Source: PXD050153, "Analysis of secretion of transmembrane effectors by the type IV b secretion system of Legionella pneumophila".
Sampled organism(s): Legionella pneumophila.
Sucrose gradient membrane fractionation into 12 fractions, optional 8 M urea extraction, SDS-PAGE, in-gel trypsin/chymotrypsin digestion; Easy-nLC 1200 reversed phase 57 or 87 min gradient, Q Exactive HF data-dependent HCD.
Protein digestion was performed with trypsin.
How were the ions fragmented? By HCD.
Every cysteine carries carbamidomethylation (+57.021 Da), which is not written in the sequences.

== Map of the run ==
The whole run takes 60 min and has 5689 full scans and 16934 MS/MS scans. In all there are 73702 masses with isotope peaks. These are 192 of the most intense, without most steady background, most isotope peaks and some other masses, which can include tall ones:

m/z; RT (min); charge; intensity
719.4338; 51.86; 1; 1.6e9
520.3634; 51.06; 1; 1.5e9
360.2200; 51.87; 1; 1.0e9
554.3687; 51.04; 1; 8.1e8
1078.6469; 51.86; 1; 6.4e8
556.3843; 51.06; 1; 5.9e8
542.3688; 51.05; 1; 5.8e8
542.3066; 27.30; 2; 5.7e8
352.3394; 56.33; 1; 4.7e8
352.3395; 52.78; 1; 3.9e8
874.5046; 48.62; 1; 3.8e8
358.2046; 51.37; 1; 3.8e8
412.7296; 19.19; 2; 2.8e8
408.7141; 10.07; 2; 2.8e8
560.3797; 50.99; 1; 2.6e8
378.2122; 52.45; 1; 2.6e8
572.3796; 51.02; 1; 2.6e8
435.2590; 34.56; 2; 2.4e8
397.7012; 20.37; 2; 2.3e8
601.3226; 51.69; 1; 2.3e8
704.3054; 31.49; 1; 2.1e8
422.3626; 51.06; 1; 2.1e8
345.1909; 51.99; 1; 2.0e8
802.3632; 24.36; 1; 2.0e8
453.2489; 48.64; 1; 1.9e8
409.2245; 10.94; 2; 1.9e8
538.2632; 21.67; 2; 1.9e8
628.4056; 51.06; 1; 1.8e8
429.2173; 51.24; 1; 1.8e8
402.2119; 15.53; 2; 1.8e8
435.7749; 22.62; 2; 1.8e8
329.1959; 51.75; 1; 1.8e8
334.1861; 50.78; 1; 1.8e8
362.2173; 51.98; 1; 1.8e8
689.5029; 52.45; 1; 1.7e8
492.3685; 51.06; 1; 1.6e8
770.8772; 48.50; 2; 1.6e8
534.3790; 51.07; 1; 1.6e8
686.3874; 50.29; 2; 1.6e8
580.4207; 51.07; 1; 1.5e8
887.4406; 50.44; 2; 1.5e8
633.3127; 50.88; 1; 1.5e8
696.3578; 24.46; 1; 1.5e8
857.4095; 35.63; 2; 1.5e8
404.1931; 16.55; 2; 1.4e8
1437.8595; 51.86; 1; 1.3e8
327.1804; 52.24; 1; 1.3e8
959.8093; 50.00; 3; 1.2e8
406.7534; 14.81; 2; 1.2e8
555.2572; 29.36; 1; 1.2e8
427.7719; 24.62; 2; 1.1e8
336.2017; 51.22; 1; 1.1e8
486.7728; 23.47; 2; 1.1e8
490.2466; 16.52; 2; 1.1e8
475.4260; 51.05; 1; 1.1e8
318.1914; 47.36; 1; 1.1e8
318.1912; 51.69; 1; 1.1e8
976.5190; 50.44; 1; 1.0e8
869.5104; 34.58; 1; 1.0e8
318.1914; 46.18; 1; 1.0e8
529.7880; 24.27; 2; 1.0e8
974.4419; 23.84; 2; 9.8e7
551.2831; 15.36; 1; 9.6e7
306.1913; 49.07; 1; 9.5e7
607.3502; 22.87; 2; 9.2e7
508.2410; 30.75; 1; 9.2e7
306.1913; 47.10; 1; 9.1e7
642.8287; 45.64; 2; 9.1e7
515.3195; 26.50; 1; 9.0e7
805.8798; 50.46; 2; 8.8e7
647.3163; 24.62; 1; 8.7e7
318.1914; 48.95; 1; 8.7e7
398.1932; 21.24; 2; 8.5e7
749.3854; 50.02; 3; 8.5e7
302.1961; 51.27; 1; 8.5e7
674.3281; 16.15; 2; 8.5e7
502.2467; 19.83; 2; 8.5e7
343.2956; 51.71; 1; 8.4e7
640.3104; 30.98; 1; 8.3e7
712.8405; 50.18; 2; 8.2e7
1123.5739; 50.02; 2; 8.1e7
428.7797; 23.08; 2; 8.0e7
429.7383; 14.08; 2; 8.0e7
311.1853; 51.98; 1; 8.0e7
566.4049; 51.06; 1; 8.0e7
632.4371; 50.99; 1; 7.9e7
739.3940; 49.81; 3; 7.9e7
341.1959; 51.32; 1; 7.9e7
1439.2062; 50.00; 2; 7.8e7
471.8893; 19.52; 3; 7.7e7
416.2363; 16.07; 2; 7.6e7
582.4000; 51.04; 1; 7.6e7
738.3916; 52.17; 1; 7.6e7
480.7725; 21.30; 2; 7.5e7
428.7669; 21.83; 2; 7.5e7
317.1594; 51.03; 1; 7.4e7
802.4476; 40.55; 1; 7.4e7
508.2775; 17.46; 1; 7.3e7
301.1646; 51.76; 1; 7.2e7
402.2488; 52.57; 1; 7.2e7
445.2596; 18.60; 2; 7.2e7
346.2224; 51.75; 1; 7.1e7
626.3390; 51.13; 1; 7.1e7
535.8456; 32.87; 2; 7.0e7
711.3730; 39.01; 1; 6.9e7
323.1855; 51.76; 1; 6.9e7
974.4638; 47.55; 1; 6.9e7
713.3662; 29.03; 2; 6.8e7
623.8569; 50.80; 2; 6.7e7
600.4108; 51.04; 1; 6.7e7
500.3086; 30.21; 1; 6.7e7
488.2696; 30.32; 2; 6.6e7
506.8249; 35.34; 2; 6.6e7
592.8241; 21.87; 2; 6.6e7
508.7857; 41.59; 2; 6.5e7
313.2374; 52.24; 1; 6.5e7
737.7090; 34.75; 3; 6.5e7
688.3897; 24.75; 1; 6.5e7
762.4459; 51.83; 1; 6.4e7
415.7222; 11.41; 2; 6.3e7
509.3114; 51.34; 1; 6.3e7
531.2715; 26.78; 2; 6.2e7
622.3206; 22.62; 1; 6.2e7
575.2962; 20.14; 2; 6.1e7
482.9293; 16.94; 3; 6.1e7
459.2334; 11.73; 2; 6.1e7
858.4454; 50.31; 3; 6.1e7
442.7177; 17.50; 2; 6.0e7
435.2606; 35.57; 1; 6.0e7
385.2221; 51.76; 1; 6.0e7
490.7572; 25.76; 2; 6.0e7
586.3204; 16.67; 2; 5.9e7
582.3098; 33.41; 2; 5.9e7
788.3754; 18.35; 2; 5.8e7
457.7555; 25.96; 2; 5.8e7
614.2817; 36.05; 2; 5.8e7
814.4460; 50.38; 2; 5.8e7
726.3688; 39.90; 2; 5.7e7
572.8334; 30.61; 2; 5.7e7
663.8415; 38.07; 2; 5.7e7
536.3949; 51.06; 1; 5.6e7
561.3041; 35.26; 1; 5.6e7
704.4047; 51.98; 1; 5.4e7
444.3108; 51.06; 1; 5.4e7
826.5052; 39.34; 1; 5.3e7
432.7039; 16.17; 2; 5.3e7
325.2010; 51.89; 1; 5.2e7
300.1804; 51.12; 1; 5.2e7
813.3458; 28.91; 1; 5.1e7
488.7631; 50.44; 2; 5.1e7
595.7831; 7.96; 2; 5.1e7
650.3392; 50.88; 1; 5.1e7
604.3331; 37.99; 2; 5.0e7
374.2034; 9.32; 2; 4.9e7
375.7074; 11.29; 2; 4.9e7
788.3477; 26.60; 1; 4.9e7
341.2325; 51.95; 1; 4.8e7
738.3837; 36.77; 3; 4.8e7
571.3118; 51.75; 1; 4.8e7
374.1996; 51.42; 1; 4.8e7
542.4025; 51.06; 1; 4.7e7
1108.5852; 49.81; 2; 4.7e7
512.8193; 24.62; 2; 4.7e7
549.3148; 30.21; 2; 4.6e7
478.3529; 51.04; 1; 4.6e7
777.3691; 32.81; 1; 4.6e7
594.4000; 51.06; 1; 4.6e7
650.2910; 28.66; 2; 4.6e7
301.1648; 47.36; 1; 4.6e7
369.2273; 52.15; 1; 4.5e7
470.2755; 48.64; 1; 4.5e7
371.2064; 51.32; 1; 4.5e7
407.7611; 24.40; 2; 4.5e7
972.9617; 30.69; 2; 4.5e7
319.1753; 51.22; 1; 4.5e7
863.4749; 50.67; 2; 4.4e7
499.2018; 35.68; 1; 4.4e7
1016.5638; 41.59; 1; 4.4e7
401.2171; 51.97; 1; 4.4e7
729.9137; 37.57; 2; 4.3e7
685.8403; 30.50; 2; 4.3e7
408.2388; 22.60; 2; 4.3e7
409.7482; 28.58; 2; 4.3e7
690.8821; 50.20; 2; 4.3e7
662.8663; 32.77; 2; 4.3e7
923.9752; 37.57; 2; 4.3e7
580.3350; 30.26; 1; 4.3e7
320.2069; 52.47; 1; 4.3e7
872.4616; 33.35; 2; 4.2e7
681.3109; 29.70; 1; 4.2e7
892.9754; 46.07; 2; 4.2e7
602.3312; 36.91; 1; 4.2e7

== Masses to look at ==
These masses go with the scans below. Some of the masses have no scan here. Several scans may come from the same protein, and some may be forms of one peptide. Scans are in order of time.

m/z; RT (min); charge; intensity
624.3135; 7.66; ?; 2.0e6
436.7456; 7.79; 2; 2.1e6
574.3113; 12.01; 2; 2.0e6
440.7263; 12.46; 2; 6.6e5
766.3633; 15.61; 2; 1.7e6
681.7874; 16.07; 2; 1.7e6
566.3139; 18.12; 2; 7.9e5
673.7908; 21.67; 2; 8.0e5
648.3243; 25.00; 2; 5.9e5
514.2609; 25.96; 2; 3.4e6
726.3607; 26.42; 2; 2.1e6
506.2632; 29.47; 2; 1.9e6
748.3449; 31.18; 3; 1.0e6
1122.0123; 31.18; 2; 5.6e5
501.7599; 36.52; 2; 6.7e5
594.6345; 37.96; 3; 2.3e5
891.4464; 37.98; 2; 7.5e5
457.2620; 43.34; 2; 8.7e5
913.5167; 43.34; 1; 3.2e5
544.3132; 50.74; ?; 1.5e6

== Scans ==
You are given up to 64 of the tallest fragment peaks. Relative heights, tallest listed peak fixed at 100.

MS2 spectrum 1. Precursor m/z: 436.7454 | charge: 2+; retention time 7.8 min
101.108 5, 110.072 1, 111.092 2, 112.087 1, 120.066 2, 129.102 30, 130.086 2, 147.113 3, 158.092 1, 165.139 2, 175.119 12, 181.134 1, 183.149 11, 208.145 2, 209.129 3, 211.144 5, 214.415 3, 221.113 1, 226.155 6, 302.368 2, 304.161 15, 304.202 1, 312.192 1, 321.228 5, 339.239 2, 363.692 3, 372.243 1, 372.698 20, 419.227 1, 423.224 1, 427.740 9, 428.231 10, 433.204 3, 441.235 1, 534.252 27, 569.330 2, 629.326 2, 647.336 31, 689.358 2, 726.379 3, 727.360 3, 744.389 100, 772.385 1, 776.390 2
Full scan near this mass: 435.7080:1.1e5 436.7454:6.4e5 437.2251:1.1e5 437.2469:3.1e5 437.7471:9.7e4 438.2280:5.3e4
Interpreted peaks: 175.119 -> y(1) | 304.161 -> y(2) | 433.204 -> y(3) | 534.252 -> y(4) | 647.336 -> y(5) | 744.389 -> y(6) | 372.698 -> y(6)++ | 226.155 -> b(2) | 339.239 -> b(3) | 569.330 -> b(5) | 158.092 -> y(1)-NH3 | 629.326 -> y(5)-H2O | 726.379 -> y(6)-H2O | 727.360 -> y(6)-NH3 | 363.692 -> y(6)-H2O++ | 208.145 -> b(2)-H2O | 209.129 -> b(2)-NH3 | 321.228 -> b(3)-H2O | 101.108 -> a(1) | 427.740 -> parent-H2O++ | 428.231 -> parent-NH3++ | 183.149 -> internal-PL-CO | 211.144 -> internal-PL | 312.192 -> internal-PLT | 441.235 -> internal-PLTE | 112.087 -> immonium R-NH3
Top hit: KPLTEER, probability 99%

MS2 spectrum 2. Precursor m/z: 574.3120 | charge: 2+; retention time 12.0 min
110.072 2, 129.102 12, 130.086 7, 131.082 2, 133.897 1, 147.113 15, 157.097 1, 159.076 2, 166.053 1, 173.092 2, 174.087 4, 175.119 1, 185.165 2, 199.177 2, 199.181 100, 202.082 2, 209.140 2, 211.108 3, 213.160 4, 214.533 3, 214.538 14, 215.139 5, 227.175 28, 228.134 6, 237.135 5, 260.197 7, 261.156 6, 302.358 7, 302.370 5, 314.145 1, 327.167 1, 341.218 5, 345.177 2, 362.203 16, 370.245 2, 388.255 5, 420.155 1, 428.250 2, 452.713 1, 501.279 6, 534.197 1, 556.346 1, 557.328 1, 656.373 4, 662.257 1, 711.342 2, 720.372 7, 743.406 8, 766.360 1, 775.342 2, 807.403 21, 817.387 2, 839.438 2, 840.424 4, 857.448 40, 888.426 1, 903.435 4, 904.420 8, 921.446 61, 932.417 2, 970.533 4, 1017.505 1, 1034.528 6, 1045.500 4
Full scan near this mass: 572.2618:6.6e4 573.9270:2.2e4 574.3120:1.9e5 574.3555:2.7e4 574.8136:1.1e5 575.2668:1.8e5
Interpreted peaks: 147.113 -> y(1) | 260.197 -> y(2) | 388.255 -> y(3) | 720.372 -> y(6) | 807.403 -> y(7) | 921.446 -> y(8) | 1034.528 -> y(9) | 227.175 -> b(2) | 341.218 -> b(3) | 428.250 -> b(4) | 888.426 -> b(8) | 129.102 -> y(1)-H2O | 130.086 -> y(1)-NH3 | 370.245 -> y(3)-H2O | 656.373 -> y(6)-CH4SO | 743.406 -> y(7)-CH4SO | 857.448 -> y(8)-CH4SO | 903.435 -> y(8)-H2O | 904.420 -> y(8)-NH3 | 452.713 -> y(8)-NH3++ | 970.533 -> y(9)-CH4SO | 1017.505 -> y(9)-NH3 | 199.181 -> a(2) | 174.087 -> internal-NS-CO | 202.082 -> internal-NS | 228.134 -> internal-IN | 314.145 -> internal-GQQ | 420.155 -> internal-SM[+15.9949]GQ
Top hit: IINSM[+15.9949]GQQIK, probability 99%

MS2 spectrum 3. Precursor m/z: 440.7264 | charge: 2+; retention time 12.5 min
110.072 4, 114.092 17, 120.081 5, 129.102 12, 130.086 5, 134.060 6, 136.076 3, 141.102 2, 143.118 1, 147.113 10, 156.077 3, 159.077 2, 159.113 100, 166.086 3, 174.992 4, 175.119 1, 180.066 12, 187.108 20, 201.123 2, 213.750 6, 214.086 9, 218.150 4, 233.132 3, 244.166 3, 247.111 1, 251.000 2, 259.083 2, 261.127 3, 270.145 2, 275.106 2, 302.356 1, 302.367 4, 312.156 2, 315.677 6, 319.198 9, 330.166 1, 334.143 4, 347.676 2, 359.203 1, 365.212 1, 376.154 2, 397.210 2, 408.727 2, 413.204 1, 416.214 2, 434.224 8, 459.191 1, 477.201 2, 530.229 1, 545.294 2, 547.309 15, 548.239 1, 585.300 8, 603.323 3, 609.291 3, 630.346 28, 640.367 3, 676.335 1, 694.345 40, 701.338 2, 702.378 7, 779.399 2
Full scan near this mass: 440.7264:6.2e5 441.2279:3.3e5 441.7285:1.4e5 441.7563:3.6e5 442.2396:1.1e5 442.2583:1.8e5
Interpreted peaks: 147.113 -> y(1) | 218.150 -> y(2) | 319.198 -> y(3) | 434.224 -> y(4) | 547.309 -> y(5) | 694.345 -> y(6) | 347.676 -> y(6)++ | 397.210 -> y(7)++ | 187.108 -> b(2) | 334.143 -> b(3) | 129.102 -> y(1)-H2O | 130.086 -> y(1)-NH3 | 201.123 -> y(2)-NH3 | 416.214 -> y(4)-H2O | 630.346 -> y(6)-CH4SO | 676.335 -> y(6)-H2O | 315.677 -> y(6)-CH4SO++ | 365.212 -> y(7)-CH4SO++ | 270.145 -> b(3)-CH4SO | 159.113 -> a(2) | 408.727 -> parent-CH4SO++ | 233.132 -> internal-M[+15.9949]L-CO | 247.111 -> internal-VM[+15.9949] | 261.127 -> internal-M[+15.9949]L | 312.156 -> internal-LDT-H2O | 330.166 -> internal-LDT | 376.154 -> internal-M[+15.9949]LD | 477.201 -> internal-M[+15.9949]LDT
Top hit: SVM[+15.9949]LDTAK, probability 99%

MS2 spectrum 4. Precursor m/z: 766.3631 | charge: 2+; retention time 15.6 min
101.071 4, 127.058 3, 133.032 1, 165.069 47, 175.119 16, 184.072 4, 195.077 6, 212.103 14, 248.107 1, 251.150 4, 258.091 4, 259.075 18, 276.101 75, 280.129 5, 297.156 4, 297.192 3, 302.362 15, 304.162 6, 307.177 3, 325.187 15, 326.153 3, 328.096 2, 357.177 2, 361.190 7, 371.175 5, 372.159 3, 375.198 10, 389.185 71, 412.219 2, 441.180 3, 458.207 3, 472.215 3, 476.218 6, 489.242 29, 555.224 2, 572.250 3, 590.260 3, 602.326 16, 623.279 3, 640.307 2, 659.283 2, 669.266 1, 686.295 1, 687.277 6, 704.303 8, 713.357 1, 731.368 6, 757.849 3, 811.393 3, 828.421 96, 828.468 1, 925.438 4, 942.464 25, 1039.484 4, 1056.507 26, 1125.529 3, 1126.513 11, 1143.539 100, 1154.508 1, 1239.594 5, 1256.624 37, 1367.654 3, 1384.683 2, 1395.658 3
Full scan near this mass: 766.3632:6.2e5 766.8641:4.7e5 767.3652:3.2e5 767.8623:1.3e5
Interpreted peaks: 175.119 -> y(1) | 304.162 -> y(2) | 375.198 -> y(3) | 489.242 -> y(4) | 602.326 -> y(5) | 731.368 -> y(6) | 828.421 -> y(7) | 942.464 -> y(8) | 1056.507 -> y(9) | 1143.539 -> y(10) | 1256.624 -> y(11) | 1384.683 -> y(12) | 276.101 -> b(2) | 389.185 -> b(3) | 476.218 -> b(4) | 590.260 -> b(5) | 704.303 -> b(6) | 472.215 -> y(4)-NH3 | 713.357 -> y(6)-H2O | 811.393 -> y(7)-NH3 | 925.438 -> y(8)-NH3 | 1039.484 -> y(9)-NH3 | 1125.529 -> y(10)-H2O | 1126.513 -> y(10)-NH3 | 1239.594 -> y(11)-NH3 | 1367.654 -> y(12)-NH3 | 212.103 -> b(2)-CH4SO | 258.091 -> b(2)-H2O | 259.075 -> b(2)-NH3 | 325.187 -> b(3)-CH4SO | 371.175 -> b(3)-H2O | 372.159 -> b(3)-NH3 | 412.219 -> b(4)-CH4SO | 458.207 -> b(4)-H2O | 572.250 -> b(5)-H2O | 640.307 -> b(6)-CH4SO | 686.295 -> b(6)-H2O | 687.277 -> b(6)-NH3 | 248.107 -> a(2) | 361.190 -> a(3) | 757.849 -> parent-NH3++ | 357.177 -> internal-EIN | 101.071 -> immonium Q
Top hit: M[+15.9949]QISNNPEINAER, probability 99%

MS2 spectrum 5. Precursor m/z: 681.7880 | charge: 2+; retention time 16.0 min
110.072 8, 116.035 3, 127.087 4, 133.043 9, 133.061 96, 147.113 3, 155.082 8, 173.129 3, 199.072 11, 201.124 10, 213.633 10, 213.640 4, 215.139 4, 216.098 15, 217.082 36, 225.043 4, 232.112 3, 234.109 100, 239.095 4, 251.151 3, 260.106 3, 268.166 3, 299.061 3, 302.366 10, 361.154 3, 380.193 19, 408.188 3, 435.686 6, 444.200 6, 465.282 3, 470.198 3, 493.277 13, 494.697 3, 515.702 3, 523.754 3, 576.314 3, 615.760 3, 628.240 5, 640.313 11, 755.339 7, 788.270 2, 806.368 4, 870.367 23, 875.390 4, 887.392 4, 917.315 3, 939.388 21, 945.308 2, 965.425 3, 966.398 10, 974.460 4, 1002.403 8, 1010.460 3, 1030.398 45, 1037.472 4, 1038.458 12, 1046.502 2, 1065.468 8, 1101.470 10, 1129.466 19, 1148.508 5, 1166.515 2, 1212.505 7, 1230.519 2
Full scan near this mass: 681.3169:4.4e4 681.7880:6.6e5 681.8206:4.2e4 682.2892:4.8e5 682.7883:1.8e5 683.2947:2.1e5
Interpreted peaks: 133.061 -> y(1) | 234.109 -> y(2) | 380.193 -> b(3) | 493.277 -> b(4) | 640.313 -> b(5) | 755.339 -> b(6) | 870.367 -> b(7) | 435.686 -> b(7)++ | 1030.398 -> b(8) | 515.702 -> b(8)++ | 1129.466 -> b(9) | 1230.519 -> b(10) | 615.760 -> b(10)++ | 116.035 -> y(1)-NH3 | 216.098 -> y(2)-H2O | 217.082 -> y(2)-NH3 | 576.314 -> b(5)-CH4SO | 806.368 -> b(7)-CH4SO | 966.398 -> b(8)-CH4SO | 1065.468 -> b(9)-CH4SO | 1166.515 -> b(10)-CH4SO | 1212.505 -> b(10)-H2O | 215.139 -> a(2) | 465.282 -> a(4) | 1002.403 -> a(8) | 1101.470 -> a(9) | 173.129 -> internal-VT-CO | 201.124 -> internal-VT | 232.112 -> internal-CV-CO | 251.151 -> internal-HL | 260.106 -> internal-CV | 361.154 -> internal-CVT | 110.072 -> immonium H | 133.043 -> immonium C(cam)
Top hit: IEHLM[+15.9949]DDCVTN, probability 99%

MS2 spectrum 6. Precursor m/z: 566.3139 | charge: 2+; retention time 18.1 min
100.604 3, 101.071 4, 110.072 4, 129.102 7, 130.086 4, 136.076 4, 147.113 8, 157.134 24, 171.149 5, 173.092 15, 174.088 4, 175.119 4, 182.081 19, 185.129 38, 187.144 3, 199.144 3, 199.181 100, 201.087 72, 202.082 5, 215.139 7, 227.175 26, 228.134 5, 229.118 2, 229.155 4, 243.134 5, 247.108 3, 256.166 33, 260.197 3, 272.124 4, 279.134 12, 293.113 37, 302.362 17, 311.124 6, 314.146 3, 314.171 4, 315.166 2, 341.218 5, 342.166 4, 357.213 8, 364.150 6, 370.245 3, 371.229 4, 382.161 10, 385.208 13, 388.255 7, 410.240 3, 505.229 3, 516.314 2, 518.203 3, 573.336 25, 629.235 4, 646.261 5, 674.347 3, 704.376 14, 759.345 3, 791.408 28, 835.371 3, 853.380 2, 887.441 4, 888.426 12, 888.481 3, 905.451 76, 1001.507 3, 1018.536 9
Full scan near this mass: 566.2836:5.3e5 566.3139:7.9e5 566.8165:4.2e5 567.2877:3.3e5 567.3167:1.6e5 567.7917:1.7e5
Against scan 2, the neutral mass is about 16.00 Da lighter. The peaks in common include that scan's b(2), b(3), y(1), y(2) and y(3). Shifted by that mass: that scan's y(6) to 704.376, y(7) to 791.408, y(8) to 905.451, y(9) to 1018.536.
Interpreted peaks: 147.113 -> y(1) | 260.197 -> y(2) | 388.255 -> y(3) | 516.314 -> y(4) | 573.336 -> y(5) | 704.376 -> y(6) | 791.408 -> y(7) | 905.451 -> y(8) | 1018.536 -> y(9) | 227.175 -> b(2) | 341.218 -> b(3) | 129.102 -> y(1)-H2O | 130.086 -> y(1)-NH3 | 370.245 -> y(3)-H2O | 371.229 -> y(3)-NH3 | 887.441 -> y(8)-H2O | 888.426 -> y(8)-NH3 | 1001.507 -> y(9)-NH3 | 410.240 -> b(4)-H2O | 199.181 -> a(2) | 174.088 -> internal-NS-CO | 202.082 -> internal-NS | 228.134 -> internal-IN | 314.146 -> internal-GQQ | 315.166 -> internal-INS | 101.071 -> immonium Q
Top hit: IINSMGQQIK, probability 99%

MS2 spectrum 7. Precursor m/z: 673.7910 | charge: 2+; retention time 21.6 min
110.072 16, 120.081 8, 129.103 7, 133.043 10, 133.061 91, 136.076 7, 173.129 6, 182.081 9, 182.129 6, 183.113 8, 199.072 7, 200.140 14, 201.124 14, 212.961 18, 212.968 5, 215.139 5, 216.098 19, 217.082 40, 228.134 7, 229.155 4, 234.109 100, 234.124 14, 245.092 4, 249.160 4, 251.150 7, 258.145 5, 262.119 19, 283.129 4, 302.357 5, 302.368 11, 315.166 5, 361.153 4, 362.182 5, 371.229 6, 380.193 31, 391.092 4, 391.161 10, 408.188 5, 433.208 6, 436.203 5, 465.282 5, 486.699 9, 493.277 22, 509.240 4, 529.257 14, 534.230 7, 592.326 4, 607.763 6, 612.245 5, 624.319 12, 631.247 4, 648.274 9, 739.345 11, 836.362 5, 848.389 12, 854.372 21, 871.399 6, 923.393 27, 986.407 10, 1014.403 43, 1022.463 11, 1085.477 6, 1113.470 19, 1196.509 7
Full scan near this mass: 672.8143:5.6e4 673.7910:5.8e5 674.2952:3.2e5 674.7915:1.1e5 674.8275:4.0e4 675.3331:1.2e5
Against scan 5, this peptide measures about 15.99 Da lighter. The peaks in common include scan 5's b(3), b(4), y(1) and y(2). Moved by the same mass: scan 5's b(5) to 624.319, b(6) to 739.345, b(7) to 854.372, b(8) to 1014.403, b(9) to 1113.470.
Interpreted peaks: 133.061 -> y(1) | 234.109 -> y(2) | 380.193 -> b(3) | 493.277 -> b(4) | 624.319 -> b(5) | 739.345 -> b(6) | 854.372 -> b(7) | 1014.403 -> b(8) | 1113.470 -> b(9) | 607.763 -> b(10)++ | 216.098 -> y(2)-H2O | 217.082 -> y(2)-NH3 | 315.166 -> y(3)-H2O | 362.182 -> b(3)-H2O | 836.362 -> b(7)-H2O | 1196.509 -> b(10)-H2O | 215.139 -> a(2) | 465.282 -> a(4) | 986.407 -> a(8) | 1085.477 -> a(9) | 173.129 -> internal-VT-CO | 183.113 -> internal-VT-H2O | 201.124 -> internal-VT | 251.150 -> internal-HL | 361.153 -> internal-CVT | 391.092 -> internal-DDC | 110.072 -> immonium H | 133.043 -> immonium C(cam)
Top hit: IEHLMDDCVTN, probability 98%

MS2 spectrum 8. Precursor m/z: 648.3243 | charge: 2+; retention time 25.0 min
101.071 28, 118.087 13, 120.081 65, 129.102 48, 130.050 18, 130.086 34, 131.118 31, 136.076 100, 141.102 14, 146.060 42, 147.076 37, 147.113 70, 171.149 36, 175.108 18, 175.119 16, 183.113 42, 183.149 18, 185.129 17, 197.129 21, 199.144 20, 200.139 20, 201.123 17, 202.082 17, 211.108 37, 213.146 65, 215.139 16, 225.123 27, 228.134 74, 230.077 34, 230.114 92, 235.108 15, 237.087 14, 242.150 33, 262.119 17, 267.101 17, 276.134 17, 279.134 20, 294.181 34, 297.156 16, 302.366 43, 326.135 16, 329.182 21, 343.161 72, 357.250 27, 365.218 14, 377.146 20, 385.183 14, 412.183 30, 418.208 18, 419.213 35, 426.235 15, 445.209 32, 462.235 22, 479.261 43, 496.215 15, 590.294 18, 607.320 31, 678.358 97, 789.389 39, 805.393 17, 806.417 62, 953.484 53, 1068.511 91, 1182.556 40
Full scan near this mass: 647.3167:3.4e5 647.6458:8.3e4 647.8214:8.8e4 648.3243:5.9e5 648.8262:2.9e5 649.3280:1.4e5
Interpreted peaks: 147.113 -> y(1) | 294.181 -> y(2) | 365.218 -> y(3) | 479.261 -> y(4) | 607.320 -> y(5) | 678.358 -> y(6) | 806.417 -> y(7) | 953.484 -> y(8) | 1068.511 -> y(9) | 1182.556 -> y(10) | 228.134 -> b(2) | 343.161 -> b(3) | 129.102 -> y(1)-H2O | 130.086 -> y(1)-NH3 | 462.235 -> y(4)-NH3 | 590.294 -> y(5)-NH3 | 789.389 -> y(7)-NH3 | 211.108 -> b(2)-NH3 | 326.135 -> b(3)-NH3 | 200.139 -> a(2) | 202.082 -> internal-ND-CO | 230.077 -> internal-ND | 276.134 -> internal-FQ | 377.146 -> internal-NDF | 385.183 -> internal-AQNA | 101.071 -> immonium Q | 120.081 -> immonium F
Top hit: INDFQAQNAFK, probability 99%

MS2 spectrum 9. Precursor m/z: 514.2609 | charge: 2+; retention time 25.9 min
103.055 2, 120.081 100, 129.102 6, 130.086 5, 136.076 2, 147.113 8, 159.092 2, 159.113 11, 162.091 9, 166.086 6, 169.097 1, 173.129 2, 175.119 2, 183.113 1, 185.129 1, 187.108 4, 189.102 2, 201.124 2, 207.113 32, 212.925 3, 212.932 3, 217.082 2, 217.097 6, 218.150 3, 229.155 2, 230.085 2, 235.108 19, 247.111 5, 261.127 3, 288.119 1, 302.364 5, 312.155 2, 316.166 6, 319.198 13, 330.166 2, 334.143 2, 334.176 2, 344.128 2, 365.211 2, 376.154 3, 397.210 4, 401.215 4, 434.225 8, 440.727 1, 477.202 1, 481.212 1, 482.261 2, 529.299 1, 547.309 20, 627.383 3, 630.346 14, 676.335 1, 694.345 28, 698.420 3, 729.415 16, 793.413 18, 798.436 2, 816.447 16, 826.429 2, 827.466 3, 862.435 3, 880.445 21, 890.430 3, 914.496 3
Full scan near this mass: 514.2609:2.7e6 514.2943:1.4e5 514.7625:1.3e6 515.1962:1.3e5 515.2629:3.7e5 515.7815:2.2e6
Against scan 3, this peptide measures about 147.07 Da heavier. The peaks in common include that scan's y(1), y(2), y(3), y(4), y(5), y(6) and y(7)++. Moved by the same mass: scan 3's b(2) to 334.176 (b(3) here), b(3) to 481.212 (b(4) here).
Interpreted peaks: 147.113 -> y(1) | 218.150 -> y(2) | 319.198 -> y(3) | 434.225 -> y(4) | 547.309 -> y(5) | 694.345 -> y(6) | 793.413 -> y(7) | 397.210 -> y(7)++ | 880.445 -> y(8) | 440.727 -> y(8)++ | 235.108 -> b(2) | 334.176 -> b(3) | 481.212 -> b(4) | 129.102 -> y(1)-H2O | 130.086 -> y(1)-NH3 | 201.124 -> y(2)-NH3 | 529.299 -> y(5)-H2O | 630.346 -> y(6)-CH4SO | 676.335 -> y(6)-H2O | 729.415 -> y(7)-CH4SO | 365.211 -> y(7)-CH4SO++ | 816.447 -> y(8)-CH4SO | 862.435 -> y(8)-H2O | 217.097 -> b(2)-H2O | 316.166 -> b(3)-H2O | 207.113 -> a(2) | 482.261 -> parent-CH4SO++ | 159.113 -> internal-SV-CO | 169.097 -> internal-SV-H2O | 187.108 -> internal-SV | 217.082 -> internal-DT | 247.111 -> internal-VM[+15.9949] | 261.127 -> internal-M[+15.9949]L | 288.119 -> internal-DTA | 312.155 -> internal-LDT-H2O | 330.166 -> internal-LDT | 334.143 -> internal-SVM[+15.9949] | 376.154 -> internal-M[+15.9949]LD | 477.202 -> internal-M[+15.9949]LDT | 120.081 -> immonium F
Top hit: FSVM[+15.9949]LDTAK, probability 99%

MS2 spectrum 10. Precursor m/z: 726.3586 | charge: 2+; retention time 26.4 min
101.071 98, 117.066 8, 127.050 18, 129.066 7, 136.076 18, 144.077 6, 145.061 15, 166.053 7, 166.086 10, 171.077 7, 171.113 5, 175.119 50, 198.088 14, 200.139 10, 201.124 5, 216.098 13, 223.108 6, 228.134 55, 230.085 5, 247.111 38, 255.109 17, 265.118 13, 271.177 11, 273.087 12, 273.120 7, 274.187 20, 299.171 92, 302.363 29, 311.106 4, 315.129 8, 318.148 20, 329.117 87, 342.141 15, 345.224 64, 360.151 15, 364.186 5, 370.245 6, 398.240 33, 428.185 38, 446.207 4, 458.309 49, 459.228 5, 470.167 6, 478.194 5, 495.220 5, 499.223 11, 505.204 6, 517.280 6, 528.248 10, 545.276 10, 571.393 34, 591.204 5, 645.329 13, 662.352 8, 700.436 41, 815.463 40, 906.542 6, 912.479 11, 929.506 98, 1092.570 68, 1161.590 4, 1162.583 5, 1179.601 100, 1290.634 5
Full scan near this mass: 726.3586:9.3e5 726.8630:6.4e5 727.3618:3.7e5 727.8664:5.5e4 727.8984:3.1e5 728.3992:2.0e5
Interpreted peaks: 175.119 -> y(1) | 274.187 -> y(2) | 345.224 -> y(3) | 458.309 -> y(4) | 571.393 -> y(5) | 700.436 -> y(6) | 815.463 -> y(7) | 929.506 -> y(8) | 1092.570 -> y(9) | 1179.601 -> y(10) | 145.061 -> b(2) | 273.120 -> b(3) | 360.151 -> b(4) | 912.479 -> y(8)-NH3 | 1161.590 -> y(10)-H2O | 1162.583 -> y(10)-NH3 | 1290.634 -> y(11)-NH3 | 645.329 -> y(11)-H2O++ | 127.050 -> b(2)-H2O | 255.109 -> b(3)-H2O | 342.141 -> b(4)-H2O | 505.204 -> b(5)-H2O | 117.066 -> a(2) | 171.113 -> internal-AV | 198.088 -> internal-SQ-H2O | 216.098 -> internal-SQ | 101.071 -> immonium Q | 136.076 -> immonium Y
Top hit: GSQSYNDEIIAVR, probability 99%

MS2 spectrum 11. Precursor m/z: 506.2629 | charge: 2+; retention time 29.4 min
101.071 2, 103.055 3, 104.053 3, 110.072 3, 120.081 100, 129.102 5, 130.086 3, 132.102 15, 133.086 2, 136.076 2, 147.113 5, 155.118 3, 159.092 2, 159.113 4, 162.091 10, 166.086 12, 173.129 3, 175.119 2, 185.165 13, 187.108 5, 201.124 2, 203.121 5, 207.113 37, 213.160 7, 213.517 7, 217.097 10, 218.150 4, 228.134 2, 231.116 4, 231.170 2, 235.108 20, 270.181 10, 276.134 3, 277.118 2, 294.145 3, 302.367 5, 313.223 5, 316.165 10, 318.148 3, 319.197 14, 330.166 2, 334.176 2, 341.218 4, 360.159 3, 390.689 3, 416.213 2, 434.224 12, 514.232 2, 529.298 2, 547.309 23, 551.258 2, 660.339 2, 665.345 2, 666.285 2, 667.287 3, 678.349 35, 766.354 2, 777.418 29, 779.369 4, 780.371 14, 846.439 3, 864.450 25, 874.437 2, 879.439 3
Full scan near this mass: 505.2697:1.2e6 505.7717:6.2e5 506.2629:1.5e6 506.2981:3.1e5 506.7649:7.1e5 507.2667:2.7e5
Compared with scan 9, this peptide measures about 16.00 Da lighter. The peaks in common include that scan's b(2), b(3), y(1), y(2), y(3), y(4) and y(5). Moved by the same mass: scan 9's y(6) to 678.349, y(7) to 777.418, y(8) to 864.450.
Interpreted peaks: 147.113 -> y(1) | 218.150 -> y(2) | 319.197 -> y(3) | 434.224 -> y(4) | 547.309 -> y(5) | 678.349 -> y(6) | 777.418 -> y(7) | 864.450 -> y(8) | 235.108 -> b(2) | 334.176 -> b(3) | 129.102 -> y(1)-H2O | 130.086 -> y(1)-NH3 | 201.124 -> y(2)-NH3 | 416.213 -> y(4)-H2O | 529.298 -> y(5)-H2O | 660.339 -> y(6)-H2O | 846.439 -> y(8)-H2O | 217.097 -> b(2)-H2O | 316.165 -> b(3)-H2O | 207.113 -> a(2) | 159.113 -> internal-SV-CO | 187.108 -> internal-SV | 203.121 -> internal-VM-CO | 231.116 -> internal-VM | 318.148 -> internal-SVM | 330.166 -> internal-LDT | 360.159 -> internal-MLD | 104.053 -> immonium M | 120.081 -> immonium F
Top hit: FSVMLDTAK, probability 99%

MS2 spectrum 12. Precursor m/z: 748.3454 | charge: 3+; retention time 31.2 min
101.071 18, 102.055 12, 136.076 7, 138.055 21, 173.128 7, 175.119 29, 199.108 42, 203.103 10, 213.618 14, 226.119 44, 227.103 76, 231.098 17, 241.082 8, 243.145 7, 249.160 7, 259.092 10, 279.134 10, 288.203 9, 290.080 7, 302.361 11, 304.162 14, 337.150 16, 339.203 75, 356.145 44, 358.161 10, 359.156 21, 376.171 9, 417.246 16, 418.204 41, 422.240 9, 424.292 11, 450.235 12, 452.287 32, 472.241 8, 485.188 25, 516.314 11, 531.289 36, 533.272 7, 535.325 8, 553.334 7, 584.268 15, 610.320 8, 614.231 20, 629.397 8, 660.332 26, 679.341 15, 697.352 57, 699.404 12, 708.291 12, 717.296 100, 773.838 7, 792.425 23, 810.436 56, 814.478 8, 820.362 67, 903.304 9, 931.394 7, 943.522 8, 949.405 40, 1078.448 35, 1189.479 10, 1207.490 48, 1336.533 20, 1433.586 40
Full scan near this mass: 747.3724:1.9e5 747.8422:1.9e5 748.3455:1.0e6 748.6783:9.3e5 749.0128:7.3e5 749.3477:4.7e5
Interpreted peaks: 175.119 -> y(1) | 304.162 -> y(2) | 418.204 -> y(3) | 531.289 -> y(4) | 660.332 -> y(5) | 820.362 -> y(6) | 949.405 -> y(7) | 1078.448 -> y(8) | 1207.490 -> y(9) | 1336.533 -> y(10) | 1433.586 -> y(11) | 717.296 -> y(11)++ | 773.838 -> y(12)++ | 231.098 -> b(2) | 359.156 -> b(3) | 584.268 -> b(5) | 697.352 -> b(6) | 810.436 -> b(7) | 931.394 -> y(7)-H2O | 1189.479 -> y(9)-H2O | 708.291 -> y(11)-H2O++ | 679.341 -> b(6)-H2O | 792.425 -> b(7)-H2O | 203.103 -> a(2) | 199.108 -> internal-PE-CO | 226.119 -> internal-QP | 227.103 -> internal-PE | 241.082 -> internal-EE-H2O | 259.092 -> internal-EE | 290.080 -> internal-EC | 339.203 -> internal-PQL | 356.145 -> internal-PEE | 452.287 -> internal-PQLI | 485.188 -> internal-PEEE | 614.231 -> internal-PEEEE | 101.071 -> immonium Q | 102.055 -> immonium E
Top hit: TEQPQLIPEEEECELNER, probability 99%

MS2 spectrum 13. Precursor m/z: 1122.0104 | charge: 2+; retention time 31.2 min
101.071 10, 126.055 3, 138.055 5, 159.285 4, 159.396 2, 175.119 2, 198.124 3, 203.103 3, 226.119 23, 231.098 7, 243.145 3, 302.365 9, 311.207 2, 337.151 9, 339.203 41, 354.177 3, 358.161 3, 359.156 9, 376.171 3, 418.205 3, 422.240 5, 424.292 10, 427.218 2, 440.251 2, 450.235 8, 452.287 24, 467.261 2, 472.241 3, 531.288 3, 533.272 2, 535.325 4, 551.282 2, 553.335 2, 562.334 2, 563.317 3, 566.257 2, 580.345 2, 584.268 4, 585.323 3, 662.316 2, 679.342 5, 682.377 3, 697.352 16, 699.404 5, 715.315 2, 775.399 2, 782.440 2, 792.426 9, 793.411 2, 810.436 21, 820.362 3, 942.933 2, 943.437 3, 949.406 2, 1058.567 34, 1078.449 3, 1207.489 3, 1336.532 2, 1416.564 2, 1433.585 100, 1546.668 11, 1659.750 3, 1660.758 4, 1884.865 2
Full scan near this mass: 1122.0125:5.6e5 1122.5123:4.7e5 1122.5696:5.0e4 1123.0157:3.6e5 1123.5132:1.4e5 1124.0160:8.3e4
The same neutral mass as scan 12, at another charge and at about the same time. The peaks in common include scan 12's y(3), y(4), y(6), y(7), y(8), y(9), y(10) and y(11).
Interpreted peaks: 175.119 -> y(1) | 418.205 -> y(3) | 531.288 -> y(4) | 820.362 -> y(6) | 949.406 -> y(7) | 1078.449 -> y(8) | 1207.489 -> y(9) | 1336.532 -> y(10) | 1433.585 -> y(11) | 1546.668 -> y(12) | 1659.750 -> y(13) | 1884.865 -> y(15) | 942.933 -> y(15)++ | 231.098 -> b(2) | 359.156 -> b(3) | 584.268 -> b(5) | 697.352 -> b(6) | 810.436 -> b(7) | 1416.564 -> y(11)-NH3 | 566.257 -> b(5)-H2O | 679.342 -> b(6)-H2O | 792.426 -> b(7)-H2O | 793.411 -> b(7)-NH3 | 203.103 -> a(2) | 782.440 -> a(7) | 198.124 -> internal-QP-CO | 226.119 -> internal-QP | 339.203 -> internal-PQL | 354.177 -> internal-QPQ | 452.287 -> internal-PQLI | 467.261 -> internal-QPQL | 101.071 -> immonium Q | 943.437 -> y(15)++ M+1 | 1660.758 -> y(13) M+1
Top hit: TEQPQLIPEEEECELNER, probability 99%

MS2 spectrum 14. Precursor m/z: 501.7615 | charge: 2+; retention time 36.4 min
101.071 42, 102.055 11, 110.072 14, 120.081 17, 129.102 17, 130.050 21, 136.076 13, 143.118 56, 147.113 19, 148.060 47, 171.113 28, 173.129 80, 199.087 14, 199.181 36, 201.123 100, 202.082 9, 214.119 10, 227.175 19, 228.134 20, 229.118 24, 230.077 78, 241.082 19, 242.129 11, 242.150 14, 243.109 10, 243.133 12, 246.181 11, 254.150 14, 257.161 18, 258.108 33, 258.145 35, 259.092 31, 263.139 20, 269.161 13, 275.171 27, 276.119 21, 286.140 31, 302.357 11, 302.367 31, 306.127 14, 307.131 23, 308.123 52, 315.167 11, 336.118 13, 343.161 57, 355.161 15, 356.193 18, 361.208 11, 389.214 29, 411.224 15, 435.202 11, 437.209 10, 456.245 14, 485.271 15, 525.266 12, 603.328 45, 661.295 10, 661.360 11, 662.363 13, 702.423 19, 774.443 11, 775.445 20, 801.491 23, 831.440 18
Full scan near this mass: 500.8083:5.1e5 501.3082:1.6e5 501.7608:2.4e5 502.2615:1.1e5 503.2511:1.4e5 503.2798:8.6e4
Interpreted peaks: 148.060 -> y(1) | 276.119 -> y(2) | 230.077 -> b(2) | 343.161 -> b(3) | 456.245 -> b(4) | 130.050 -> y(1)-H2O | 258.108 -> y(2)-H2O | 259.092 -> y(2)-NH3 | 202.082 -> a(2) | 315.167 -> a(3) | 101.071 -> immonium Q | 102.055 -> immonium E
Top hit: DNLIASLQE, probability 75%

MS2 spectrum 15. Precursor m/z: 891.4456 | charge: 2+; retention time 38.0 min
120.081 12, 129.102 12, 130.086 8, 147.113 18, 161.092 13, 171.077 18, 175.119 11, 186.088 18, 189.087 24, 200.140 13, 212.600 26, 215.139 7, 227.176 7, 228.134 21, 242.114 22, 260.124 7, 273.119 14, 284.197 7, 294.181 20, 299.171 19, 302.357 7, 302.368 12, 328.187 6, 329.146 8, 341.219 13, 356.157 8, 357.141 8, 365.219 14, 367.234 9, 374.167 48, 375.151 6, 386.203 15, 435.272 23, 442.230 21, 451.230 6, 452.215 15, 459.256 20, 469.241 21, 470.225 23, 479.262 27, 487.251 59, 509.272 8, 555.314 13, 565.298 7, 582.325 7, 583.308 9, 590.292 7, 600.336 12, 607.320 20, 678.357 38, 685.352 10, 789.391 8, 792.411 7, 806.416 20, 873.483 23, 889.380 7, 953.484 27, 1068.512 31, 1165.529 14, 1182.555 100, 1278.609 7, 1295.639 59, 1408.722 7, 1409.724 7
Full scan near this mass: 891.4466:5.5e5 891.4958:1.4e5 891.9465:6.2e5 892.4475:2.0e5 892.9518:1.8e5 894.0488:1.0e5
Compared with scan 8, this peptide measures about 486.24 Da heavier. Shared peaks include scan 8's y(3), y(4), y(5), y(6), y(7), y(8), y(9) and y(10).
Interpreted peaks: 147.113 -> y(1) | 294.181 -> y(2) | 365.219 -> y(3) | 479.262 -> y(4) | 607.320 -> y(5) | 678.357 -> y(6) | 806.416 -> y(7) | 953.484 -> y(8) | 1068.512 -> y(9) | 1182.555 -> y(10) | 1295.639 -> y(11) | 1408.722 -> y(12) | 189.087 -> b(2) | 260.124 -> b(3) | 374.167 -> b(4) | 487.251 -> b(5) | 600.336 -> b(6) | 129.102 -> y(1)-H2O | 130.086 -> y(1)-NH3 | 590.292 -> y(5)-NH3 | 789.391 -> y(7)-NH3 | 1165.529 -> y(10)-NH3 | 1278.609 -> y(11)-NH3 | 171.077 -> b(2)-H2O | 242.114 -> b(3)-H2O | 356.157 -> b(4)-H2O | 357.141 -> b(4)-NH3 | 469.241 -> b(5)-H2O | 470.225 -> b(5)-NH3 | 582.325 -> b(6)-H2O | 583.308 -> b(6)-NH3 | 161.092 -> a(2) | 459.256 -> a(5) | 186.088 -> internal-AN | 200.140 -> internal-NL-CO | 227.176 -> internal-LI | 228.134 -> internal-NL | 273.119 -> internal-SAN | 299.171 -> internal-ANL | 341.219 -> internal-NLI | 386.203 -> internal-SANL | 120.081 -> immonium F | 1409.724 -> y(12) M+1
Top hit: TSANLINDFQAQNAFK, probability 99%

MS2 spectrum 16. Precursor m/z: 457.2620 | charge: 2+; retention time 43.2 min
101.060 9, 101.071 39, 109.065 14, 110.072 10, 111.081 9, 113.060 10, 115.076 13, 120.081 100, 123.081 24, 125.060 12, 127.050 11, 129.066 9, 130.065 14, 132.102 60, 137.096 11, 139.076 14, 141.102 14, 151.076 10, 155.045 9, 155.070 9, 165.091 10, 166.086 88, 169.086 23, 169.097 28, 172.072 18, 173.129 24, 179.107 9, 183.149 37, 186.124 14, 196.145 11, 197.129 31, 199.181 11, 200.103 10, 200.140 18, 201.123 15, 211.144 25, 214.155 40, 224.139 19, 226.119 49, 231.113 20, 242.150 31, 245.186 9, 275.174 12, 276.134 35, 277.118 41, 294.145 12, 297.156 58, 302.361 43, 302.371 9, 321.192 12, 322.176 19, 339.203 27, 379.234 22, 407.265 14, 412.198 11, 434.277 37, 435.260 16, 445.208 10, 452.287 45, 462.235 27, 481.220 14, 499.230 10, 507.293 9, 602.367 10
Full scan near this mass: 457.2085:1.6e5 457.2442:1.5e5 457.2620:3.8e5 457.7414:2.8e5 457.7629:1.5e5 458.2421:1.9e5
Interpreted peaks: 166.086 -> y(1) | 294.145 -> y(2) | 462.235 -> y(4) | 242.150 -> b(2) | 339.203 -> b(3) | 452.287 -> b(4) | 276.134 -> y(2)-H2O | 277.118 -> y(2)-NH3 | 445.208 -> y(4)-NH3 | 224.139 -> b(2)-H2O | 321.192 -> b(3)-H2O | 322.176 -> b(3)-NH3 | 434.277 -> b(4)-H2O | 435.260 -> b(4)-NH3 | 602.367 -> b(6)-H2O | 101.071 -> a(1) | 214.155 -> a(2) | 297.156 -> internal-PAQ | 379.234 -> internal-PIPA | 507.293 -> internal-PIPAQ | 120.081 -> immonium F
Top hit: QLPIPAQF, probability 99%

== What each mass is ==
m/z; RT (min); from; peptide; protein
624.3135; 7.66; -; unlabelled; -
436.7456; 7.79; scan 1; KPLTEER; Cell division protein ZipA (A0AAN5PGL8)
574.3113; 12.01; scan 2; IINSM[+15.9949]GQQIK; Acyltransferase (A0AAN5KP49)
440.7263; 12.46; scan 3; SVM[+15.9949]LDTAK; Cell division protein ZipA (A0AAN5PGL8)
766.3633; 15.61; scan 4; M[+15.9949]QISNNPEINAER; Cell division protein ZipA (A0AAN5PGL8)
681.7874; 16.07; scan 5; IEHLM[+15.9949]DDCVTN; Cell division protein ZipA (A0AAN5PGL8)
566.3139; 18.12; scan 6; IINSMGQQIK; Acyltransferase (A0AAN5KP49)
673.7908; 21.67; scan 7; IEHLMDDCVTN; Cell division protein ZipA (A0AAN5PGL8)
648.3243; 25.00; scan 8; INDFQAQNAFK; Acyltransferase (A0AAN5KP49)
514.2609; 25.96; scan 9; FSVM[+15.9949]LDTAK; Cell division protein ZipA (A0AAN5PGL8)
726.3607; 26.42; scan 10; GSQSYNDEIIAVR; Cell division protein ZipA (A0AAN5PGL8)
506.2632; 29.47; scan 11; FSVMLDTAK; Cell division protein ZipA (A0AAN5PGL8)
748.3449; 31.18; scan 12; TEQPQLIPEEEECELNER; Cell division protein ZipA (A0AAN5PGL8)
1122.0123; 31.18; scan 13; TEQPQLIPEEEECELNER; Cell division protein ZipA (A0AAN5PGL8)
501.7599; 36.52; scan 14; DNLIASLQE (uncertain); Acyltransferase (A0AAN5KP49), if the peptide is right
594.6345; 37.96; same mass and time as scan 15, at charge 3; TSANLINDFQAQNAFK; Acyltransferase (A0AAN5KP49)
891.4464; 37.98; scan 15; TSANLINDFQAQNAFK; Acyltransferase (A0AAN5KP49)
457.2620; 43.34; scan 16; QLPIPAQF; Acyltransferase (A0AAN5KP49)
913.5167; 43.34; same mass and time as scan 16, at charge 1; QLPIPAQF; Acyltransferase (A0AAN5KP49)
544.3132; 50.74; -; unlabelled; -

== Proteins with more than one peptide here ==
- Scans 1, 3, 4, 5, 7, 9, 10, 11, 12 and 13: 7 peptides of Cell division protein ZipA (JBJ86_00580, A0AAN5PGL8). These scans cover residues 50-62, 91-108, 196-217, 233-239 and 249-259 of its 259 residues.
- Scans 2, 6, 8, 15 and 16: 4 peptides of Acyltransferase (I8Y58_000501, A0AAN5KP49). These scans cover residues 213-222 and 255-278 of its 297 residues. Scan 14 may belong here too.